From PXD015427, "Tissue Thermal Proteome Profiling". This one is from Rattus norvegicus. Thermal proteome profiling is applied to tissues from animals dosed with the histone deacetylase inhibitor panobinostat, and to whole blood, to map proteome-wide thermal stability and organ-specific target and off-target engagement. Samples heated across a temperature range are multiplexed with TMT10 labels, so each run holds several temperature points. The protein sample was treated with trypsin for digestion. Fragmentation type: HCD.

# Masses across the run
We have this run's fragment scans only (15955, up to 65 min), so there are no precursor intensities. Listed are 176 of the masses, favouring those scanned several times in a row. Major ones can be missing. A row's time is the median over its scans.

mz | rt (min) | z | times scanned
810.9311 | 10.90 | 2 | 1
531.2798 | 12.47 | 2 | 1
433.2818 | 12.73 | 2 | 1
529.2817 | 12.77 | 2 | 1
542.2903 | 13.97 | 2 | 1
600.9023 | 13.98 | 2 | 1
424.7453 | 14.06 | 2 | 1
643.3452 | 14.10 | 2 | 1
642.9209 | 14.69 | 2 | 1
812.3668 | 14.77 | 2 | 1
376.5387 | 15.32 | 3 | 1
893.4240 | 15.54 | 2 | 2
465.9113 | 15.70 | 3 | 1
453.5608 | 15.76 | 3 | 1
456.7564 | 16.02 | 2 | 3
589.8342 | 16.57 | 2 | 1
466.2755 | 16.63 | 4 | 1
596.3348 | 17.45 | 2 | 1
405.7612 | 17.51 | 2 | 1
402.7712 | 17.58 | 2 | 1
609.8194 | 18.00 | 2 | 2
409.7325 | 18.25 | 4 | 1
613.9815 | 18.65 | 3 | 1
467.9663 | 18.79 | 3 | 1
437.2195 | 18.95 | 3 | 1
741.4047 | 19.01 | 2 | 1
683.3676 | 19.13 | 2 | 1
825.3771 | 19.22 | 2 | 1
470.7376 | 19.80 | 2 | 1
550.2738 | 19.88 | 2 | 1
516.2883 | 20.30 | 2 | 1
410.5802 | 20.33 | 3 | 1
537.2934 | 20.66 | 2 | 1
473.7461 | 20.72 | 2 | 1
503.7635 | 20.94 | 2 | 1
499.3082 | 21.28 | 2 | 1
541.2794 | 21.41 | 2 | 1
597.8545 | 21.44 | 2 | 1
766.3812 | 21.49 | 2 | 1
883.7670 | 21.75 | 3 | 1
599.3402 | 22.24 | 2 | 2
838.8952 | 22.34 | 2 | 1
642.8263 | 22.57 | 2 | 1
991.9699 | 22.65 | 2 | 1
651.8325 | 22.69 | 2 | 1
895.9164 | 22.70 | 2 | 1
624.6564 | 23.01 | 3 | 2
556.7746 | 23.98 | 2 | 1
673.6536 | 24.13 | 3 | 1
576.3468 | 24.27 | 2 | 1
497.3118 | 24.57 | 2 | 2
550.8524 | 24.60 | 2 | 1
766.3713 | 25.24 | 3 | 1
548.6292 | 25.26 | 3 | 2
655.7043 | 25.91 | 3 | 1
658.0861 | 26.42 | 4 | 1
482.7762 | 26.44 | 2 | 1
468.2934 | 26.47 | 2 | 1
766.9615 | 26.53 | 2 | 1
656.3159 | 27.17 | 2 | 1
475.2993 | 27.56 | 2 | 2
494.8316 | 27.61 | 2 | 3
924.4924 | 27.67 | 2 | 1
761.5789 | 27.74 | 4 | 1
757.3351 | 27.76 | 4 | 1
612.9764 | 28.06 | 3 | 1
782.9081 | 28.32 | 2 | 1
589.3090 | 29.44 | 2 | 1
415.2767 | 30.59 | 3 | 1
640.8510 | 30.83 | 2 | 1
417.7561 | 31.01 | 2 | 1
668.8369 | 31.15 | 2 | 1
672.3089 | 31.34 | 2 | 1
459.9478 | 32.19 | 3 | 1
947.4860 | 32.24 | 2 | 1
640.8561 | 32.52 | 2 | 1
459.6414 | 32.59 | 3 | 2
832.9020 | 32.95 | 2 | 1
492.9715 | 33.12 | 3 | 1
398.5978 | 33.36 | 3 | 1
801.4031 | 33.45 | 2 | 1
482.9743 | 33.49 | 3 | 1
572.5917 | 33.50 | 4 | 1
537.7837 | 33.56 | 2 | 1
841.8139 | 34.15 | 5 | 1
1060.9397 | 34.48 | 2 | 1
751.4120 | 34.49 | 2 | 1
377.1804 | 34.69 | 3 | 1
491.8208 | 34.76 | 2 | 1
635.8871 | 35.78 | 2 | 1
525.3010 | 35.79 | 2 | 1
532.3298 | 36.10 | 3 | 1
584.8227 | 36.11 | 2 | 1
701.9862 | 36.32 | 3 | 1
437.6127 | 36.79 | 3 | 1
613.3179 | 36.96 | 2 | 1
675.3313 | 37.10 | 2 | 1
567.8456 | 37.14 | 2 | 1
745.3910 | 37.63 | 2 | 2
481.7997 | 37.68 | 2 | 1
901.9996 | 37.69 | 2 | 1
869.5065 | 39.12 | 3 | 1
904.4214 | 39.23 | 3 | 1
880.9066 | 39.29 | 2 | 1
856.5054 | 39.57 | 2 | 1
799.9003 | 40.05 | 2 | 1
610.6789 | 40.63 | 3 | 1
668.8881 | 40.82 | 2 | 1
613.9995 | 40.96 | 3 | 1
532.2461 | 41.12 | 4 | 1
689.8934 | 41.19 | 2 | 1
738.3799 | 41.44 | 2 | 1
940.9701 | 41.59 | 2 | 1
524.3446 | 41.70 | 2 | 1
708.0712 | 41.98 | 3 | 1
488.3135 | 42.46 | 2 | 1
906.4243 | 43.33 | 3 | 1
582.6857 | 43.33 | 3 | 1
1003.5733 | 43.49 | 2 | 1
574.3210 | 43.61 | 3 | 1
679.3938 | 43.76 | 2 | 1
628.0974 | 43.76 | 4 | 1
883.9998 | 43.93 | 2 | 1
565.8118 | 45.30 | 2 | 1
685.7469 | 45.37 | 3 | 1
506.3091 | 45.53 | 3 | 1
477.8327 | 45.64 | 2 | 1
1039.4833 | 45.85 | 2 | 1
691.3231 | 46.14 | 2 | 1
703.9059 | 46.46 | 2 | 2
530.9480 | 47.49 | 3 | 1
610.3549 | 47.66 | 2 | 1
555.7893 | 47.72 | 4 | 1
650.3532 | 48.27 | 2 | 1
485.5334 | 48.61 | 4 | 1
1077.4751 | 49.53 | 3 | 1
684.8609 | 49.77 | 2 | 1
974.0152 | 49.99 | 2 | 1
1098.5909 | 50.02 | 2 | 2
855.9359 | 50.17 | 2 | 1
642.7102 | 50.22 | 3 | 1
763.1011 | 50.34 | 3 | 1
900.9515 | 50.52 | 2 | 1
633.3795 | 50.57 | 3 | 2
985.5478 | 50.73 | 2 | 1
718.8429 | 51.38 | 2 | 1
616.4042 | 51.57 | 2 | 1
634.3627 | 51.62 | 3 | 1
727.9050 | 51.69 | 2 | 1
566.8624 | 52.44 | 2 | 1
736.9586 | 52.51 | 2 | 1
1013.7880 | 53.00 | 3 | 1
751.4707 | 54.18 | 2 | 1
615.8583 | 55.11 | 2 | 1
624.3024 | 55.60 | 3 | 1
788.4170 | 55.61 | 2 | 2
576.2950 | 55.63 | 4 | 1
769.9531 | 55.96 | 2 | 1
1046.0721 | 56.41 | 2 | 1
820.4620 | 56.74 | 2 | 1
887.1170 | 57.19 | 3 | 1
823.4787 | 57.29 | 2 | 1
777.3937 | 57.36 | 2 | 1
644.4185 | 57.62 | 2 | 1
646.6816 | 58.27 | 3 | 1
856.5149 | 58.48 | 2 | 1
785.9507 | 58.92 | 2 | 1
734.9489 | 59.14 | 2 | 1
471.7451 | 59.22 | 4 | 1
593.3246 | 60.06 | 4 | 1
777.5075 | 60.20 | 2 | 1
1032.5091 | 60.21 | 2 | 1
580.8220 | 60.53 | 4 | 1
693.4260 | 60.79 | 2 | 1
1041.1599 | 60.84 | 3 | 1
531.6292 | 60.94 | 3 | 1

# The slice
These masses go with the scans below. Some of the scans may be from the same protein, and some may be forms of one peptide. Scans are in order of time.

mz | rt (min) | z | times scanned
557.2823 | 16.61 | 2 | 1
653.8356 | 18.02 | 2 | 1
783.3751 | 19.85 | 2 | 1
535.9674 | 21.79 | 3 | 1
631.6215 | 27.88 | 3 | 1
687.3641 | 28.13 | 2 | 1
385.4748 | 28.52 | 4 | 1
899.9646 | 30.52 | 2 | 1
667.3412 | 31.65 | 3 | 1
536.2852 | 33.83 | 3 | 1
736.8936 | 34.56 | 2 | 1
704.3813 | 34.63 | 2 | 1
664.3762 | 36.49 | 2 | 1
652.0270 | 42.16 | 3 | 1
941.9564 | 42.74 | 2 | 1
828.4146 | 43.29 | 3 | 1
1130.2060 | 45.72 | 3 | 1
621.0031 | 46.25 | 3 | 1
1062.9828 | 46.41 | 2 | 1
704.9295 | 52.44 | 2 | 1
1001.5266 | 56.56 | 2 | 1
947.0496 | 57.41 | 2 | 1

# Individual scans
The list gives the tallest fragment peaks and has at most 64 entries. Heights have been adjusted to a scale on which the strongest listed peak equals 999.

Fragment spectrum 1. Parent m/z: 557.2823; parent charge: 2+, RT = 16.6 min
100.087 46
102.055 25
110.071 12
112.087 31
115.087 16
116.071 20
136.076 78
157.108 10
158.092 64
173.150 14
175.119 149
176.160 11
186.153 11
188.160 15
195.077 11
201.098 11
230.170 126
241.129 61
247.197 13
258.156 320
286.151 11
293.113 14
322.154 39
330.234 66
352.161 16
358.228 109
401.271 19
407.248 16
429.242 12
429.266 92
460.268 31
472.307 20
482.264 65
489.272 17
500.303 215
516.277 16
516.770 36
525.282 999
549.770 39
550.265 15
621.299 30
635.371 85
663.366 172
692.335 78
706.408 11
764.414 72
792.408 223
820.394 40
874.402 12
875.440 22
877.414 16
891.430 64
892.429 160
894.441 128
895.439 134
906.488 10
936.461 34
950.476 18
Interpreted peaks:
175.119,y1
322.154,y2
358.228,b1
429.266,b2
500.303,b3
663.366,b4
792.408,b5
157.108,y1-H2O
158.092,y1-NH3
258.156,y2-CH4SO
550.265,y4-CH4SO
621.299,y5-CH4SO
692.335,y6-CH4SO
875.440,b6-CH4SO
330.234,a1
401.271,a2
472.307,a3
635.371,a4
764.414,a5
525.282,precursor-CH4SO^2
102.055,imm E
112.087,imm R-NH3
136.076,imm Y
230.170,whole tag
Leading candidate: (tmt)-QAAYEM(ox)R (0.99)
From: 5'-3' exoribonuclease (Xrn2, A6K799)

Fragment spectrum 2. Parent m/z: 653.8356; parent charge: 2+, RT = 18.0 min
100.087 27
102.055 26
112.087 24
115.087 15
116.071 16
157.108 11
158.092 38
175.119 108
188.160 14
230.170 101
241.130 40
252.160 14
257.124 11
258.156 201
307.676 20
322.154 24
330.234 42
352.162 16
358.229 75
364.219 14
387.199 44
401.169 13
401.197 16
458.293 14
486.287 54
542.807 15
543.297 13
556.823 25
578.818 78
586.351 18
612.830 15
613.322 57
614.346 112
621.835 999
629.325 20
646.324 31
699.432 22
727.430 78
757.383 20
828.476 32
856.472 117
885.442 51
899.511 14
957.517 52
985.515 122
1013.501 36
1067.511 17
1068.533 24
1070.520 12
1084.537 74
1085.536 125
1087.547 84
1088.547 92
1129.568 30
Interpreted peaks:
175.119,y1
322.154,y2
358.229,b1
486.287,b2
614.346,b3
727.430,b4
856.472,b5
985.515,b6
157.108,y1-H2O
158.092,y1-NH3
258.156,y2-CH4SO
387.199,y3-CH4SO
629.325,y5-CH4SO
757.383,y6-CH4SO
885.442,y7-CH4SO
330.234,a1
458.293,a2
586.351,a3
699.432,a4
828.476,a5
957.517,a6
621.835,precursor-CH4SO^2
102.055,imm E
112.087,imm R-NH3
230.170,whole tag
Leading candidate: (tmt)-QQQLEEM(ox)R (0.99)
From: Afadin (Afdn, O35889)

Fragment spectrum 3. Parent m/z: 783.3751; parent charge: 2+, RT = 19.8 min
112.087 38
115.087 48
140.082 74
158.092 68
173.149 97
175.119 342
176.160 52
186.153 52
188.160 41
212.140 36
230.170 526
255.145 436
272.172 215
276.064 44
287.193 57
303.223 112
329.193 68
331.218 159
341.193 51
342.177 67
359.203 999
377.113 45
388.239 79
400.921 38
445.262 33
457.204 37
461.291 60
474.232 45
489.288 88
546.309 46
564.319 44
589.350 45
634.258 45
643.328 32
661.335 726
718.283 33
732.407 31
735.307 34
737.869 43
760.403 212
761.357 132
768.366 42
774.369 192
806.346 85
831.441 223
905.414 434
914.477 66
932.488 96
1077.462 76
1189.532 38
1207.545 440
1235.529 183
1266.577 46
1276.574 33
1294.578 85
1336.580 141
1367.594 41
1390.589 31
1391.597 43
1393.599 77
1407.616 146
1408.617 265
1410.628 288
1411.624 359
Interpreted peaks:
175.119,y1
272.172,y2
359.203,y3
474.232,y4
634.258,y5
735.307,y6
806.346,y7
905.414,y8
1077.462,y10
1235.529,y12
331.218,b1
388.239,b2
489.288,b3
546.309,b4
661.335,b5
760.403,b6
831.441,b7
932.488,b8
1207.545,b10
1294.578,b11
158.092,y1-NH3
255.145,y2-NH3
341.193,y3-H2O
342.177,y3-NH3
457.204,y4-NH3
718.283,y6-NH3
643.328,b5-H2O
914.477,b8-H2O
1189.532,b10-H2O
1276.574,b11-H2O
303.223,a1
461.291,a3
732.407,a6
1266.577,a11
774.369,precursor-H2O^2
276.064,int C(cam)D
377.113,int TC(cam)D
112.087,imm R-NH3
230.170,whole tag
Leading candidate: (tmt)-TGTGDVATC(cam)DSPR (0.99)
From: Rho guanine nucleotide exchange factor 12 (Arhgef12, Q5BMA6)

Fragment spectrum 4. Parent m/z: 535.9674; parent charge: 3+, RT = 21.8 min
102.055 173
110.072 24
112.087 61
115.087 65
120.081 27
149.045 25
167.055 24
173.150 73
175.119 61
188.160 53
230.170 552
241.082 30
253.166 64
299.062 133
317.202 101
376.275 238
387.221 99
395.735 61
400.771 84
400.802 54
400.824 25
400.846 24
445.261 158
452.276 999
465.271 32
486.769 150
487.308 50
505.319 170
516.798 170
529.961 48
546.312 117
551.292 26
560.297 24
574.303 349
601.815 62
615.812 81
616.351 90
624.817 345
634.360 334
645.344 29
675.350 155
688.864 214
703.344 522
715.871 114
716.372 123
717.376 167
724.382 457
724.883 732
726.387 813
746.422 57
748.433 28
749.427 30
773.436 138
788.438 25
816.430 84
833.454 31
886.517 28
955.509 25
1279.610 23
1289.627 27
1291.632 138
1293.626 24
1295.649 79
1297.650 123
Interpreted peaks:
376.275,y1
505.319,y2
253.166,y2^2
634.360,y3
395.735,y4^2
452.276,y5^2
516.798,y6^2
645.344,y8^2
317.202,b1
445.261,b2
574.303,b3
703.344,b4
816.430,b5
486.769,b6^2
551.292,b7^2
615.812,b8^2
487.308,y2-H2O
616.351,y3-H2O
773.436,y4-NH3
387.221,y4-NH3^2
886.517,y5-NH3
955.509,b6-NH3
546.312,a3
675.350,a4
788.438,a5
529.961,precursor-H2O^3
102.055,imm E
112.087,imm R-NH3
230.170,whole tag
Leading candidate: (tmt)-SQEELREEK(tmt) (0.99)
From: Afadin (Afdn, O35889)

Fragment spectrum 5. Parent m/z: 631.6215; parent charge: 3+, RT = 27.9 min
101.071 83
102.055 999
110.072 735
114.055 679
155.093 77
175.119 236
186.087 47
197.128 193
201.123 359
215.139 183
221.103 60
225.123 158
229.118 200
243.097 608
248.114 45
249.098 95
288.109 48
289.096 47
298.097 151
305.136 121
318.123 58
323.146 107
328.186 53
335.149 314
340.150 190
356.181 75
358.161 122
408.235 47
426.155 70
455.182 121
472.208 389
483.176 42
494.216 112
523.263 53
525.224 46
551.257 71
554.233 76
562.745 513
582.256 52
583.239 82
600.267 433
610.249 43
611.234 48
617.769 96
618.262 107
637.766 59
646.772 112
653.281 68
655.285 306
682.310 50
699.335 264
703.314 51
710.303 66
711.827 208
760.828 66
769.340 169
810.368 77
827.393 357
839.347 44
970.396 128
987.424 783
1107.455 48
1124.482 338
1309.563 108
Interpreted peaks:
175.119,y1
335.149,y2
472.208,y3
600.267,y4
699.335,y5
827.393,y6
987.424,y7
494.216,y7^2
1124.482,y8
562.745,y8^2
1309.563,y10
655.285,y10^2
711.827,y11^2
769.340,y12^2
114.055,b1
243.097,b2
356.181,b3
318.123,y2-NH3
455.182,y3-NH3
582.256,y4-H2O
583.239,y4-NH3
682.310,y5-NH3
810.368,y6-NH3
970.396,y7-NH3
1107.455,y8-NH3
554.233,y8-NH3^2
618.262,y9-NH3^2
646.772,y10-NH3^2
703.314,y11-NH3^2
760.828,y12-NH3^2
525.224,b9-NH3^2
328.186,a3
186.087,int GQ
201.123,int LD-CO
229.118,int LD
289.096,int C(cam)Q
298.097,int HC(cam)
323.146,int GQH
340.150,int ELD-H2O
358.161,int ELD
426.155,int QHC(cam)
483.176,int GQHC(cam)
101.071,imm Q
102.055,imm E
110.072,imm H
Leading candidate: (ac)-AELDIGQHC(cam)QVQHC(cam)R (0.99)
From: AN1-type zinc finger protein 1 (Zfand1, A6IH39)

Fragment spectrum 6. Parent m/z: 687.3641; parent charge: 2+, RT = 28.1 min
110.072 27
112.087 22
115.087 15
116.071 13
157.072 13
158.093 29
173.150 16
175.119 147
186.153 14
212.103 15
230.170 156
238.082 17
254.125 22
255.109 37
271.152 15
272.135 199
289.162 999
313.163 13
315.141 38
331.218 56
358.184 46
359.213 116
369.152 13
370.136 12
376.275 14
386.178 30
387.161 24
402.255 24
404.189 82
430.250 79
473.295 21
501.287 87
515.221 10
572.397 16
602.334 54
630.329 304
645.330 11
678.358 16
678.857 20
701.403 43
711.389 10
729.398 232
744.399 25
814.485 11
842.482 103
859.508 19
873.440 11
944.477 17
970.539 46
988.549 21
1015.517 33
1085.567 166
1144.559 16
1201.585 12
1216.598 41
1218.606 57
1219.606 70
Interpreted peaks:
175.119,y1
289.162,y2
404.189,y3
645.330,y5
744.399,y6
873.440,y7
944.477,y8
1015.517,y9
359.213,b1
430.250,b2
501.287,b3
630.329,b4
729.398,b5
842.482,b6
970.539,b7
1085.567,b8
158.093,y1-NH3
271.152,y2-H2O
272.135,y2-NH3
386.178,y3-H2O
387.161,y3-NH3
515.221,y4-NH3
711.389,b5-H2O
331.218,a1
402.255,a2
473.295,a3
602.334,a4
701.403,a5
814.485,a6
678.358,precursor-H2O^2
678.857,precursor-NH3^2
112.087,imm R-NH3
230.170,whole tag
Leading candidate: (tmt)-EAAEVLQN(deam)NR (0.99)
From: Charged multivesicular body protein 2A (Ube2m, A0A8I5ZYZ8)

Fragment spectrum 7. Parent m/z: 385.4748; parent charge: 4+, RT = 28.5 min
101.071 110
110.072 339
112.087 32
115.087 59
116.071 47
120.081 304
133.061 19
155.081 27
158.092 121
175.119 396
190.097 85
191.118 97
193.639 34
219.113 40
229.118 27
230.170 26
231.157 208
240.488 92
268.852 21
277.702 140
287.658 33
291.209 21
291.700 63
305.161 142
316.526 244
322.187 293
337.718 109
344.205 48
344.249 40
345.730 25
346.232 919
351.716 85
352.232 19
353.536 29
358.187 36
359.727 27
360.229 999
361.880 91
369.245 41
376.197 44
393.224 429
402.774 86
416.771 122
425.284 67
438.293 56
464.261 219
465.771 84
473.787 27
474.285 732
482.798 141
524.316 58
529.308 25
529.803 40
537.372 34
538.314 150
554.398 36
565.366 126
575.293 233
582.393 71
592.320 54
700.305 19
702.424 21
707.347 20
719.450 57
Interpreted peaks:
175.119,y1
322.187,y2
393.224,y3
464.261,y4
592.320,y5
707.347,y6
193.639,b1^2
582.393,b3
291.700,b3^2
719.450,b4
360.229,b4^2
240.488,b4^3
416.771,b5^2
474.285,b6^2
316.526,b6^3
538.314,b7^2
158.092,y1-NH3
305.161,y2-NH3
376.197,y3-NH3
575.293,y5-NH3
565.366,b3-NH3
702.424,b4-NH3
351.716,b4-NH3^2
465.771,b6-NH3^2
529.308,b7-H2O^2
529.803,b7-NH3^2
554.398,a3
191.118,int AF-CO
219.113,int AF
229.118,int LD
101.071,imm Q
110.072,imm H
112.087,imm R-NH3
120.081,imm F
230.170,whole tag
Leading candidate: (tmt)-RPVHLDQAAFR (0.99)
From: 5'-3' exoribonuclease (Xrn2, A6K799)

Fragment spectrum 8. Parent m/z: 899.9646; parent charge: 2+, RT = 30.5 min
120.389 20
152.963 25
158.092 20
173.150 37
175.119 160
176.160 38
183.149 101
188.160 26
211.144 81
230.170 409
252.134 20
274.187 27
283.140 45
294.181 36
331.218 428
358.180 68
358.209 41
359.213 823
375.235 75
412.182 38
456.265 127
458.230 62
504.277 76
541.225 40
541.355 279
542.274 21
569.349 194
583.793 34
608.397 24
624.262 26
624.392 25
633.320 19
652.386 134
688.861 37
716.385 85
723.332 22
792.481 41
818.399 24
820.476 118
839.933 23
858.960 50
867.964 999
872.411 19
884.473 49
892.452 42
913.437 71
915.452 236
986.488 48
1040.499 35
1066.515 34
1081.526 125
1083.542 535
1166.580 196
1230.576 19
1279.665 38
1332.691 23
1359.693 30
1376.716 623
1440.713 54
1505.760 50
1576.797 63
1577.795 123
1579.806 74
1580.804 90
Interpreted peaks:
175.119,y1
274.187,y2
375.235,y3
504.277,y4
633.320,y5
818.399,y7
915.452,y8
458.230,y8^2
986.488,y9
1083.542,y10
542.274,y10^2
1230.576,y11
1440.713,y13
359.213,b1
456.265,b2
569.349,b3
716.385,b4
884.473,b6
158.092,y1-NH3
358.209,y3-NH3
1066.515,y10-NH3
1166.580,y11-CH4SO
1279.665,y12-CH4SO
1376.716,y13-CH4SO
652.386,b4-CH4SO
820.476,b6-CH4SO
331.218,a1
541.355,a3
867.964,precursor-CH4SO^2
183.149,int PI-CO
211.144,int PI
283.140,int PGQ
358.180,int PIM(ox)
412.182,int PGQE
541.225,int PGQEE
230.170,whole tag
Leading candidate: (tmt)-EPIM(ox)PAPGQEETVR (0.99)
From: Lipoma-preferred partner homolog (Lpp, Q5XI07)

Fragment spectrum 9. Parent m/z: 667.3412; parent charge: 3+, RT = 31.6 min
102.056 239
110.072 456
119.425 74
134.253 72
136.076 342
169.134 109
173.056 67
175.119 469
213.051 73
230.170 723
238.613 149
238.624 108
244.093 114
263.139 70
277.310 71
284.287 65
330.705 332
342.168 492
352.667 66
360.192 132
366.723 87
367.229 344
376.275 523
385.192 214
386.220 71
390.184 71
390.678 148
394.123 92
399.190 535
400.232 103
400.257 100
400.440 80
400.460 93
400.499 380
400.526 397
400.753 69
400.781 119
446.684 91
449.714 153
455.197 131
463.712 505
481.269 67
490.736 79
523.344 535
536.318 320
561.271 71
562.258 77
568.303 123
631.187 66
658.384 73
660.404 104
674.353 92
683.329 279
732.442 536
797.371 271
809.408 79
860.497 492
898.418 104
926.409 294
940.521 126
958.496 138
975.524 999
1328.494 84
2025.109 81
Interpreted peaks:
175.119,y1
536.318,y4
732.442,y6
366.723,y6^2
860.497,y8
975.524,y9
367.229,b1
481.269,b2
568.303,b3
683.329,b4
342.168,b4^2
797.371,b5
399.190,b5^2
926.409,b6
463.712,b6^2
958.496,y9-NH3
390.184,b5-H2O^2
390.678,b5-NH3^2
455.197,b6-NH3^2
898.418,a6
173.056,int N(deam)G
244.093,int NE
263.139,int VY
360.192,int PVY
102.056,imm E
110.072,imm H
136.076,imm Y
230.170,whole tag
Leading candidate: (tmt)-HNSDNEVN(deam)GAPVYVVR (0.90)
From: Phospholipid-transporting ATPase (Atp11b, A0A8I6ATU1)

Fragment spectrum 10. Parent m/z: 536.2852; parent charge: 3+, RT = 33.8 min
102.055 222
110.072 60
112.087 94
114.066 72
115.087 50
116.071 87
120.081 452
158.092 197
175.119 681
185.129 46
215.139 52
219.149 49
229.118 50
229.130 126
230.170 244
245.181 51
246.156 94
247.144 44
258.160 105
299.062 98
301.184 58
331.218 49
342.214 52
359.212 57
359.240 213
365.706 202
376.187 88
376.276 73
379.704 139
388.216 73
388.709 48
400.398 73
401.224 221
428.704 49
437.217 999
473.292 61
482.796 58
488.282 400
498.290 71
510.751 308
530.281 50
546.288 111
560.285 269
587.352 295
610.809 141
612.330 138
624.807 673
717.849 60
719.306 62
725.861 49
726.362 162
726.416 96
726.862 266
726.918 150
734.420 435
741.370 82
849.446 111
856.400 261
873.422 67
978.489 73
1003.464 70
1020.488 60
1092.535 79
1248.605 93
Interpreted peaks:
175.119,y1
246.156,y2
359.240,y3
488.282,y4
587.352,y5
734.420,y6
849.446,y7
978.489,y8
1092.535,y9
359.212,b1
258.160,b2^2
379.704,b4^2
873.422,b5
437.217,b5^2
1020.488,b6
510.751,b6^2
560.285,b7^2
1248.605,b8
624.807,b8^2
158.092,y1-NH3
229.130,y2-NH3
342.214,y3-NH3
498.290,b2-NH3
612.330,b3-NH3
741.370,b4-NH3
856.400,b5-NH3
428.704,b5-NH3^2
1003.464,b6-NH3
331.218,a1
530.281,precursor-H2O^3
185.129,int IA
219.149,int FV-CO
229.118,int VE
247.144,int FV
376.187,int FVE
102.055,imm E
112.087,imm R-NH3
120.081,imm F
230.170,whole tag
Leading candidate: (tmt)-ERNEDFVEIAR (0.99)
From: Synaptojanin-1 (Synj1, Q62910)

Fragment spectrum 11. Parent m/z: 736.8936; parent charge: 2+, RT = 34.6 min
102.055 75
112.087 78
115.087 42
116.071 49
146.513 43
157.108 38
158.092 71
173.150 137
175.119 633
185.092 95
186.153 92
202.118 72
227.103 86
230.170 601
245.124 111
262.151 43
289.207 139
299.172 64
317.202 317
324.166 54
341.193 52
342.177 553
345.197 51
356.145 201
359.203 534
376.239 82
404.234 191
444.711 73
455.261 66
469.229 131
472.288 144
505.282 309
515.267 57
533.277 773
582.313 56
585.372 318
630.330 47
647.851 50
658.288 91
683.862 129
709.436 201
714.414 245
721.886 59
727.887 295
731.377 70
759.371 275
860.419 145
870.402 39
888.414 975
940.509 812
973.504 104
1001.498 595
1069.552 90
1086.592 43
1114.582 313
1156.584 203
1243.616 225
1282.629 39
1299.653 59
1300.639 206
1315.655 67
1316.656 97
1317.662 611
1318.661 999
Interpreted peaks:
175.119,y1
262.151,y2
359.203,y3
472.288,y4
585.372,y5
714.414,y6
940.509,y8
1069.552,y9
1156.584,y10
317.202,b1
404.234,b2
533.277,b3
630.330,b4
759.371,b5
888.414,b6
1001.498,b7
1114.582,b8
157.108,y1-H2O
158.092,y1-NH3
245.124,y2-NH3
341.193,y3-H2O
342.177,y3-NH3
455.261,y4-NH3
515.267,b3-H2O
870.402,b6-H2O
289.207,a1
376.239,a2
505.282,a3
731.377,a5
860.419,a6
973.504,a7
1086.592,a8
727.887,precursor-H2O^2
185.092,int PS
227.103,int EP
356.145,int EPE
469.229,int PEEI
582.313,int PEEII
102.055,imm E
112.087,imm R-NH3
230.170,whole tag
Leading candidate: (tmt)-SSEPEEIIPSR (0.99)
From: Tyrosine--tRNA ligase, cytoplasmic (Yars1, Q4KM49)

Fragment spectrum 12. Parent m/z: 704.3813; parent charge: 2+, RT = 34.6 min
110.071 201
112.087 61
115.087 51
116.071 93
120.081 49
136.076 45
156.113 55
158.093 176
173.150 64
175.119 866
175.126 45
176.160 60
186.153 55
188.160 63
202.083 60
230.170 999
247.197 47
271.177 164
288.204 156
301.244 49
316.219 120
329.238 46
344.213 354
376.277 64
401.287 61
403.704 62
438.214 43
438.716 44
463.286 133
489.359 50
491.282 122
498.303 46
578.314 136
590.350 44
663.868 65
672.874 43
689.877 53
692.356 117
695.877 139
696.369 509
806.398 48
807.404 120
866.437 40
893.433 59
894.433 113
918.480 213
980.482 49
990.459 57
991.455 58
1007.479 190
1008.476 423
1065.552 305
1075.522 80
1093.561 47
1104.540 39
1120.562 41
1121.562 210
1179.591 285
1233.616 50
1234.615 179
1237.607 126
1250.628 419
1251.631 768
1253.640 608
Interpreted peaks:
175.119,y1
288.204,y2
401.287,y3
344.213,b1
491.282,b2
578.314,b3
692.356,b4
806.398,b5
893.433,b6
1007.479,b7
1120.562,b8
158.093,y1-NH3
271.177,y2-NH3
498.303,y4-NH3
316.219,a1
463.286,a2
112.087,imm R-NH3
120.081,imm F
230.170,whole tag
Leading candidate: (tmt)-NFSNNSNLIR (0.99)
From: Zinc finger protein 263 (Zfp263, A0ABK0LW08)

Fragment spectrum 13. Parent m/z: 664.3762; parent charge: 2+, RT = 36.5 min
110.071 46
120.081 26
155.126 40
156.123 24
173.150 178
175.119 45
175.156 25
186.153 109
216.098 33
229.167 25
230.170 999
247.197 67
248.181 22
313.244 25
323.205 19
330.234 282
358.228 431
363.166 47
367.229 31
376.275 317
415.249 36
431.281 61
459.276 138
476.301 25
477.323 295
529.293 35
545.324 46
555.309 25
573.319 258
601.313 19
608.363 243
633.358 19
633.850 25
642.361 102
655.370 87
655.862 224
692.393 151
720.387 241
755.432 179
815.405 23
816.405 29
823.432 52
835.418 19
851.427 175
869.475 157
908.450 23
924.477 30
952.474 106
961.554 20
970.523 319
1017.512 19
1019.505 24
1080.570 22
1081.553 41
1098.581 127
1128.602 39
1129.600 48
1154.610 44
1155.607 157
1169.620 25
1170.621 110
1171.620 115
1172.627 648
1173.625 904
Interpreted peaks:
376.275,y1
477.323,y2
608.363,y3
755.432,y4
869.475,y5
970.523,y6
358.228,b1
459.276,b2
573.319,b3
720.387,b4
851.427,b5
952.474,b6
555.309,b3-H2O
330.234,a1
431.281,a2
545.324,a3
692.393,a4
823.432,a5
924.477,a6
655.370,precursor-H2O^2
655.862,precursor-NH3^2
216.098,int TN
363.166,int TNF
120.081,imm F
230.170,whole tag
Leading candidate: (tmt)-QTNFMTK(tmt) (0.99)
From: Tyrosine--tRNA ligase, cytoplasmic (Yars1, Q4KM49)

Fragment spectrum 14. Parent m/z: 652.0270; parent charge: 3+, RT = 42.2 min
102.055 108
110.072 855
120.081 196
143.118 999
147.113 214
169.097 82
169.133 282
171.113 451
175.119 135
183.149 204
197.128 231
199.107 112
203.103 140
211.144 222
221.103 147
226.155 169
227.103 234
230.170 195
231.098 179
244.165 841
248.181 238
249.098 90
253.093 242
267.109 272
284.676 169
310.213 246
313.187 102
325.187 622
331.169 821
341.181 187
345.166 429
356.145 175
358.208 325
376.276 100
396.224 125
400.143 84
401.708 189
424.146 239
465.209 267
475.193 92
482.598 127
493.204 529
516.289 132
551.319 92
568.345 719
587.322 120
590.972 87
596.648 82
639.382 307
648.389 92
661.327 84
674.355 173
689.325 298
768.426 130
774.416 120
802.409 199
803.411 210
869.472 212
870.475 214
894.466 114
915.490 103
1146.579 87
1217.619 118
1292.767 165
Interpreted peaks: none
Leading candidate: no reliable match

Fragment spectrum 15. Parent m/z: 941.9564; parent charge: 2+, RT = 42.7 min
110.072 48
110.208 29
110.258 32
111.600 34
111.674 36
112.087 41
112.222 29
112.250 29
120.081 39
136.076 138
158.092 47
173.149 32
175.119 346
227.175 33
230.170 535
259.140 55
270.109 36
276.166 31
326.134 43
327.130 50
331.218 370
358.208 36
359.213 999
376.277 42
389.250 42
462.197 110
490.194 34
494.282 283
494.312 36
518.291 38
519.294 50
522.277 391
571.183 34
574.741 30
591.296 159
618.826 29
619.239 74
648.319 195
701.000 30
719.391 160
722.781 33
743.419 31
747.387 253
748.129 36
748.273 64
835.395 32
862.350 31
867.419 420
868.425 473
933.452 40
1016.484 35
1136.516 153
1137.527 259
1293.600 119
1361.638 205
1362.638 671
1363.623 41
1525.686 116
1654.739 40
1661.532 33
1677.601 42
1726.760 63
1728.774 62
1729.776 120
Interpreted peaks: none
Leading candidate: unknown

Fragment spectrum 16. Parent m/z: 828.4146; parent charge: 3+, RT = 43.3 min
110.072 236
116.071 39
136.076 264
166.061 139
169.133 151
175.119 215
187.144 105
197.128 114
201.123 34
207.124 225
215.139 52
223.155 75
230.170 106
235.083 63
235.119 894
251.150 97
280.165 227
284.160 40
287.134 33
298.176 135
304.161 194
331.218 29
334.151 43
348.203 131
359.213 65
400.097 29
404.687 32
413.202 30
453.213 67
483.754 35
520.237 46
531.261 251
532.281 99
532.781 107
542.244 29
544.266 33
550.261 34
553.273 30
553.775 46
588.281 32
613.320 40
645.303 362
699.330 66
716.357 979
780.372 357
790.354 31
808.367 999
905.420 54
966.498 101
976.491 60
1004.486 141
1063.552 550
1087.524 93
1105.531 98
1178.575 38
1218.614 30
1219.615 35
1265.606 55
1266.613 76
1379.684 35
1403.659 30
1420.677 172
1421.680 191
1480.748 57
Interpreted peaks:
175.119,y1
304.161,y2
520.237,y4
716.357,y6
966.498,y8
483.754,y8^2
1063.552,y9
532.281,y9^2
1178.575,y10
1265.606,y11
359.213,b1
531.261,b3
588.281,b4
645.303,b5
808.367,b6
905.420,b7
1004.486,b8
1105.531,b9
1218.614,b10
1420.677,b12
287.134,y2-NH3
699.330,y6-NH3
790.354,b6-H2O
1087.524,b9-H2O
331.218,a1
780.372,a6
976.491,a8
169.133,int PV-CO
187.144,int TI-CO
197.128,int PV
201.123,int VT
207.124,int PH-CO
215.139,int TI
223.155,int HL-CO
235.119,int PH
251.150,int HL
280.165,int PVT-H2O
284.160,int PVS
298.176,int PVT
348.203,int PHL
413.202,int ISDP
542.244,int PVSEE
613.320,int PVTISD
110.072,imm H
136.076,imm Y
230.170,whole tag
532.781,y9^2 iso1
1219.615,b10 iso1
1266.613,y11 iso1
1421.680,b12 iso1
Leading candidate: (tmt)-EGDGGYPVTISDPHLPVSEER (0.99)
From: Rho guanine nucleotide exchange factor 12 (Arhgef12, Q5BMA6)

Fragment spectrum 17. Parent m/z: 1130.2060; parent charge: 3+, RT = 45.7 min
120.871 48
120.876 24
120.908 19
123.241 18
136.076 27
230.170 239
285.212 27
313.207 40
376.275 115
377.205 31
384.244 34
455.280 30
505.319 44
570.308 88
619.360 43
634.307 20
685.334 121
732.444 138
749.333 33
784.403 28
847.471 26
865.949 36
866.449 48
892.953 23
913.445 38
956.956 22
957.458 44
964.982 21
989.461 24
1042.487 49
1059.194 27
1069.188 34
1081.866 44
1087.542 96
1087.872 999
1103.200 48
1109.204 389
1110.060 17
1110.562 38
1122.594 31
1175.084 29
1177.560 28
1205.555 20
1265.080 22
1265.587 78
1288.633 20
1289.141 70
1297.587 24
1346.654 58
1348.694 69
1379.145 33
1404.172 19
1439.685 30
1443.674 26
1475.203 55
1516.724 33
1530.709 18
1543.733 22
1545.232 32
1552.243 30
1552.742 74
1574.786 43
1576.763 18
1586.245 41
Interpreted peaks:
376.275,y1
505.319,y2
619.360,y3
732.444,y4
847.471,y5
1122.594,y7
1348.694,y9
1574.786,y11
865.949,y12^2
377.205,b1
634.307,b4
749.333,b5
384.244,b2-CH4SO
455.280,b3-CH4SO
570.308,b4-CH4SO
685.334,b5-CH4SO
784.403,b6-CH4SO
913.445,b7-CH4SO
1042.487,b8-CH4SO
1205.555,b9-CH4SO
136.076,imm Y
230.170,whole tag
866.449,y12^2 iso1
Leading candidate: (tmt)-M(ox)AADDVEEYM(ox)IERPEPEFQDLNEK(tmt) (0.99)
From: Programmed cell death protein 10 (Pdcd10, Q6NX65)

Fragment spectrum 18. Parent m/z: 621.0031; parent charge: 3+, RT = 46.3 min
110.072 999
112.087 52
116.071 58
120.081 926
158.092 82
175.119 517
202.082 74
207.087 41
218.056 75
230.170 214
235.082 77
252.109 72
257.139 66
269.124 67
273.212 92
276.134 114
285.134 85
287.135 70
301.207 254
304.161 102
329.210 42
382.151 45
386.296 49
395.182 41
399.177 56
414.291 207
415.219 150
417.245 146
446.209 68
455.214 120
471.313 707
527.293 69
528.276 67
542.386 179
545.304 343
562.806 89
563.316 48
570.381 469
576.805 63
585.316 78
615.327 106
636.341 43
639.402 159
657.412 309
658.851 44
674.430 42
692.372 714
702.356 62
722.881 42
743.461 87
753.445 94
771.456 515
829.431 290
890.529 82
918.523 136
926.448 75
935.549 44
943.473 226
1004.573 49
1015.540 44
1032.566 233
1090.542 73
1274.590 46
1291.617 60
Interpreted peaks:
175.119,y1
304.161,y2
417.245,y3
545.304,y4
692.372,y5
829.431,y6
415.219,y6^2
943.473,y7
1090.542,y8
1291.617,y10
301.207,b1
414.291,b2
471.313,b3
570.381,b4
657.412,b5
771.456,b6
918.523,b7
1032.566,b8
585.316,b9^2
658.851,b10^2
722.881,b11^2
158.092,y1-NH3
287.135,y2-NH3
527.293,y4-H2O
528.276,y4-NH3
926.448,y7-NH3
1274.590,y10-NH3
639.402,b5-H2O
753.445,b6-H2O
1015.540,b8-NH3
576.805,b9-NH3^2
273.212,a1
386.296,a2
542.386,a4
743.461,a6
890.529,a7
1004.573,a8
615.327,precursor-NH3^3
202.082,int SN
252.109,int NH
257.139,int HF-CO
276.134,int FQ
285.134,int HF
399.177,int FNH
110.072,imm H
112.087,imm R-NH3
120.081,imm F
230.170,whole tag
Leading candidate: (tmt)-ALGVSNFNHFQIER (0.99)
From: Aldo-keto reductase family 1 member B10 (Akr1b10, G3V786)

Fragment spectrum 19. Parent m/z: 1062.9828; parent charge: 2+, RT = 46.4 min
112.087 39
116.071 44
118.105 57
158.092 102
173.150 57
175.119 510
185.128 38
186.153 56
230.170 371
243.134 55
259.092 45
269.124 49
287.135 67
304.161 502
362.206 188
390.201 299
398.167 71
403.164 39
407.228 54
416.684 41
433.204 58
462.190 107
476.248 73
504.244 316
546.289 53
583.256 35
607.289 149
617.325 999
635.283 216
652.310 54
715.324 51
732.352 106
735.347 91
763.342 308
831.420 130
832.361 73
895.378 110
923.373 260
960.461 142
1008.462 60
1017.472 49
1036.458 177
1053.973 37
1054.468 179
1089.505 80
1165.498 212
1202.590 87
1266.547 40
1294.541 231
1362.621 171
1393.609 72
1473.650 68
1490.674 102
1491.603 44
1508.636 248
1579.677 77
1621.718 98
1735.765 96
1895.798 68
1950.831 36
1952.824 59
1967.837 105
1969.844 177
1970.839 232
Interpreted peaks:
175.119,y1
304.161,y2
433.204,y3
546.289,y4
617.325,y5
732.352,y6
831.420,y7
960.461,y8
1089.505,y9
1202.590,y10
1362.621,y11
1490.674,y12
1621.718,y13
1735.765,y14
390.201,b1
504.244,b2
635.283,b3
763.342,b4
923.373,b5
1036.458,b6
1165.498,b7
1294.541,b8
1393.609,b9
1508.636,b10
1579.677,b11
1950.831,b14
158.092,y1-NH3
287.135,y2-NH3
715.324,y6-NH3
1473.650,y12-NH3
1491.603,b10-NH3
362.206,a1
476.248,a2
607.289,a3
735.347,a4
895.378,a5
1008.462,a6
1266.547,a8
1053.973,precursor-H2O^2
1054.468,precursor-NH3^2
185.128,int AL
243.134,int LE
259.092,int EE
403.164,int C(cam)LE
112.087,imm R-NH3
230.170,whole tag
Leading candidate: (tmt)-C(cam)NMQC(cam)LEEVDALEER (0.99)
From: Thiopurine S-methyltransferase (Tpmt, Q9Z0T0)

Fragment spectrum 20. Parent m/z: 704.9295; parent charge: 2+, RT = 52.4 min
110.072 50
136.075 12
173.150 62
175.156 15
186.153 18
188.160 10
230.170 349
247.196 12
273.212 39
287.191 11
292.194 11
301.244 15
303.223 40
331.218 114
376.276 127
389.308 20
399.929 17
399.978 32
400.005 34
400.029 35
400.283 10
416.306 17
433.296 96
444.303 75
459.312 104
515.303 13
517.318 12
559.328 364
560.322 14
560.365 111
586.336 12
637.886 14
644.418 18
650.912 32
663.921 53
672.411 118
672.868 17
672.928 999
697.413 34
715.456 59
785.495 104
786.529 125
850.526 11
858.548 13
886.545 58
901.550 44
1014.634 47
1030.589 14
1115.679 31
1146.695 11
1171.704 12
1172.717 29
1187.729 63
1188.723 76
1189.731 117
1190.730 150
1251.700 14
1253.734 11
Interpreted peaks:
376.276,y1
850.526,y5
331.218,b1
444.303,b2
559.328,b3
672.411,b4
785.495,b5
886.545,b6
459.312,y2-CH4SO
786.529,y5-CH4SO
901.550,y6-CH4SO
1014.634,y7-CH4SO
303.223,a1
416.306,a2
644.418,a4
858.548,a6
672.928,precursor-CH4SO^2
230.170,whole tag
Leading candidate: (tmt)-TLDLLTM(ox)K(tmt) (0.99)
From: Septin-10 (Septin10, Q5PQK1)

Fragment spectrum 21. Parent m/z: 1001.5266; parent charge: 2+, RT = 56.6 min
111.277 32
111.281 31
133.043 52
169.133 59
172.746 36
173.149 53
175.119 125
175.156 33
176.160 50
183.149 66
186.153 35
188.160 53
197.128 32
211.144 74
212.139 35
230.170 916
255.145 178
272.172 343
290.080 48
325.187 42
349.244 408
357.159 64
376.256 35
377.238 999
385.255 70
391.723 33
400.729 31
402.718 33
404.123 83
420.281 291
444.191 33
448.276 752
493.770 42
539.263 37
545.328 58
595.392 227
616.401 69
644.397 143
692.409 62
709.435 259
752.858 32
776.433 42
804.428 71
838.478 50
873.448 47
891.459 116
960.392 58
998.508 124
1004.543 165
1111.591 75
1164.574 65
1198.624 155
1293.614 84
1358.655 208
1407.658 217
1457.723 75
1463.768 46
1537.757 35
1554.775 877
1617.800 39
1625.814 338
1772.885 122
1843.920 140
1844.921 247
Interpreted peaks:
175.119,y1
272.172,y2
385.255,y3
595.392,y5
709.435,y6
838.478,y7
998.508,y8
1111.591,y9
1198.624,y10
1358.655,y11
1457.723,y12
1554.775,y13
1625.814,y14
377.238,b1
448.276,b2
545.328,b3
644.397,b4
804.428,b5
891.459,b6
1004.543,b7
1164.574,b8
1293.614,b9
1407.658,b10
1617.800,b12
255.145,y2-NH3
692.409,y6-NH3
1537.757,y13-NH3
873.448,b6-H2O
349.244,a1
420.281,a2
616.401,a4
776.433,a5
169.133,int PV-CO
183.149,int PI-CO
197.128,int PV
211.144,int PI
290.080,int C(cam)E
325.187,int NPI
357.159,int PVC(cam)
404.123,int C(cam)EN
444.191,int PVC(cam)S
133.043,imm C(cam)
230.170,whole tag
Leading candidate: (tmt)-FAPVC(cam)SIC(cam)ENPIIPR (0.99)
From: Filamin binding LIM protein 1 (Fblim1, A0ABK0LP70)

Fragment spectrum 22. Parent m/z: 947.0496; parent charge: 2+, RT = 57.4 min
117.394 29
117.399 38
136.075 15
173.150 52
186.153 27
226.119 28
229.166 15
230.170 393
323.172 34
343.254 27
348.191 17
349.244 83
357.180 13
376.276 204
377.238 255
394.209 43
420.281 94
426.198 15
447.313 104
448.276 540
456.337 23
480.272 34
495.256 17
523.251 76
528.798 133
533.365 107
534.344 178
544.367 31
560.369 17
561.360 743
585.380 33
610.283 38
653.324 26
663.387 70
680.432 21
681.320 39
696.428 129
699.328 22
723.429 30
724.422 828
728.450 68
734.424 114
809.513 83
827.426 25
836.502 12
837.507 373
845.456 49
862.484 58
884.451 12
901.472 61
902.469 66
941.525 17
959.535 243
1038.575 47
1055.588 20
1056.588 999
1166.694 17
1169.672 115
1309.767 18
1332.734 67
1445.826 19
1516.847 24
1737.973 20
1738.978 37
Interpreted peaks:
376.276,y1
447.313,y2
534.344,y3
663.387,y4
734.424,y5
862.484,y6
959.535,y7
480.272,y7^2
1056.588,y8
528.798,y8^2
1169.672,y9
1332.734,y10
1445.826,y11
1516.847,y12
377.238,b1
448.276,b2
561.360,b3
724.422,b4
837.507,b5
845.456,y6-NH3
941.525,y7-H2O
1038.575,y8-H2O
349.244,a1
420.281,a2
533.365,a3
696.428,a4
809.513,a5
226.119,int PQ
323.172,int PPQ
348.191,int AIY
394.209,int PPQA
426.198,int PQAE
523.251,int PPQAE
610.283,int PPQAES
136.075,imm Y
230.170,whole tag
Leading candidate: (tmt)-FAIYLPPQAESAK(tmt) (0.99)
From: S-formylglutathione hydrolase (Esd, B0BNE5)
Probably co-isolated: (tmt)-LLEPGSLGGIPSPAK(tmt) (2+), giving b2 456.337, y3 544.367, b3 585.380, y5 728.450, b10 1166.694, y12 1309.767

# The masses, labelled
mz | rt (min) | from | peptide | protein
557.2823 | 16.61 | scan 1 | (tmt)-QAAYEM(ox)R | Xrn2
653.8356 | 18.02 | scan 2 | (tmt)-QQQLEEM(ox)R | Afdn
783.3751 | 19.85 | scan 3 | (tmt)-TGTGDVATC(cam)DSPR | Arhgef12
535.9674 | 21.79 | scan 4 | (tmt)-SQEELREEK(tmt) | Afdn
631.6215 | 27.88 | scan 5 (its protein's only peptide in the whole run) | (ac)-AELDIGQHC(cam)QVQHC(cam)R | Zfand1 (rests on one peptide)
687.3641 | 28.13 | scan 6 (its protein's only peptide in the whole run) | (tmt)-EAAEVLQN(deam)NR | Ube2m (rests on one peptide)
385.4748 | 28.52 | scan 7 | (tmt)-RPVHLDQAAFR | Xrn2
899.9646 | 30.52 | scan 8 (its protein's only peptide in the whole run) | (tmt)-EPIM(ox)PAPGQEETVR | Lpp (rests on one peptide)
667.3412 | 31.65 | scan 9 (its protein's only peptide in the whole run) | (tmt)-HNSDNEVN(deam)GAPVYVVR | Atp11b (rests on one peptide)
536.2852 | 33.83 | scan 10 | (tmt)-ERNEDFVEIAR | Synj1
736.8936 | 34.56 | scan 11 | (tmt)-SSEPEEIIPSR | Yars1
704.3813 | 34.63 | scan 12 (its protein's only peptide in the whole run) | (tmt)-NFSNNSNLIR | Zfp263 (rests on one peptide)
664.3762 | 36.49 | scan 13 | (tmt)-QTNFMTK(tmt) | Yars1
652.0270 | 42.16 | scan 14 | unassigned | -
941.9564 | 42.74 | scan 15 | unassigned | -
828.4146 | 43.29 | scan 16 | (tmt)-EGDGGYPVTISDPHLPVSEER | Arhgef12
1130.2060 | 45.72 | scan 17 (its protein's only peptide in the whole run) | (tmt)-M(ox)AADDVEEYM(ox)IERPEPEFQDLNEK(tmt) | Pdcd10 (rests on one peptide)
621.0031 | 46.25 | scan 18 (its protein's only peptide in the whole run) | (tmt)-ALGVSNFNHFQIER | Akr1b10 (rests on one peptide)
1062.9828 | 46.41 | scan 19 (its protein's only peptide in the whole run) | (tmt)-C(cam)NMQC(cam)LEEVDALEER | Tpmt (rests on one peptide)
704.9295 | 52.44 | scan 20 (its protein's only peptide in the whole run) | (tmt)-TLDLLTM(ox)K(tmt) | Septin10 (rests on one peptide)
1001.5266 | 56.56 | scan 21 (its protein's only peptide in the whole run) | (tmt)-FAPVC(cam)SIC(cam)ENPIIPR | Fblim1 (rests on one peptide)
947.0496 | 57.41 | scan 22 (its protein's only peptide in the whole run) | (tmt)-FAIYLPPQAESAK(tmt) | Esd (rests on one peptide)

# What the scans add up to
- Scans 1 and 7: 2 peptides of 5'-3' exoribonuclease (Xrn2, A6K799). These scans cover residues 459-465 and 806-816 of its 951 residues.
- Scans 2 and 4: 2 peptides of Afadin (Afdn, O35889). These scans cover residues 1282-1290 and 1618-1625 of its 1829 residues.
- Scans 3 and 16: 2 peptides of Rho guanine nucleotide exchange factor 12 (Arhgef12, Q5BMA6). These scans cover residues 1229-1249 and 1319-1331 of its 1546 residues.
- Scans 11 and 13: 2 peptides of Tyrosine--tRNA ligase, cytoplasmic (Yars1, Q4KM49). These scans cover residues 357-367 and 507-513 of its 528 residues.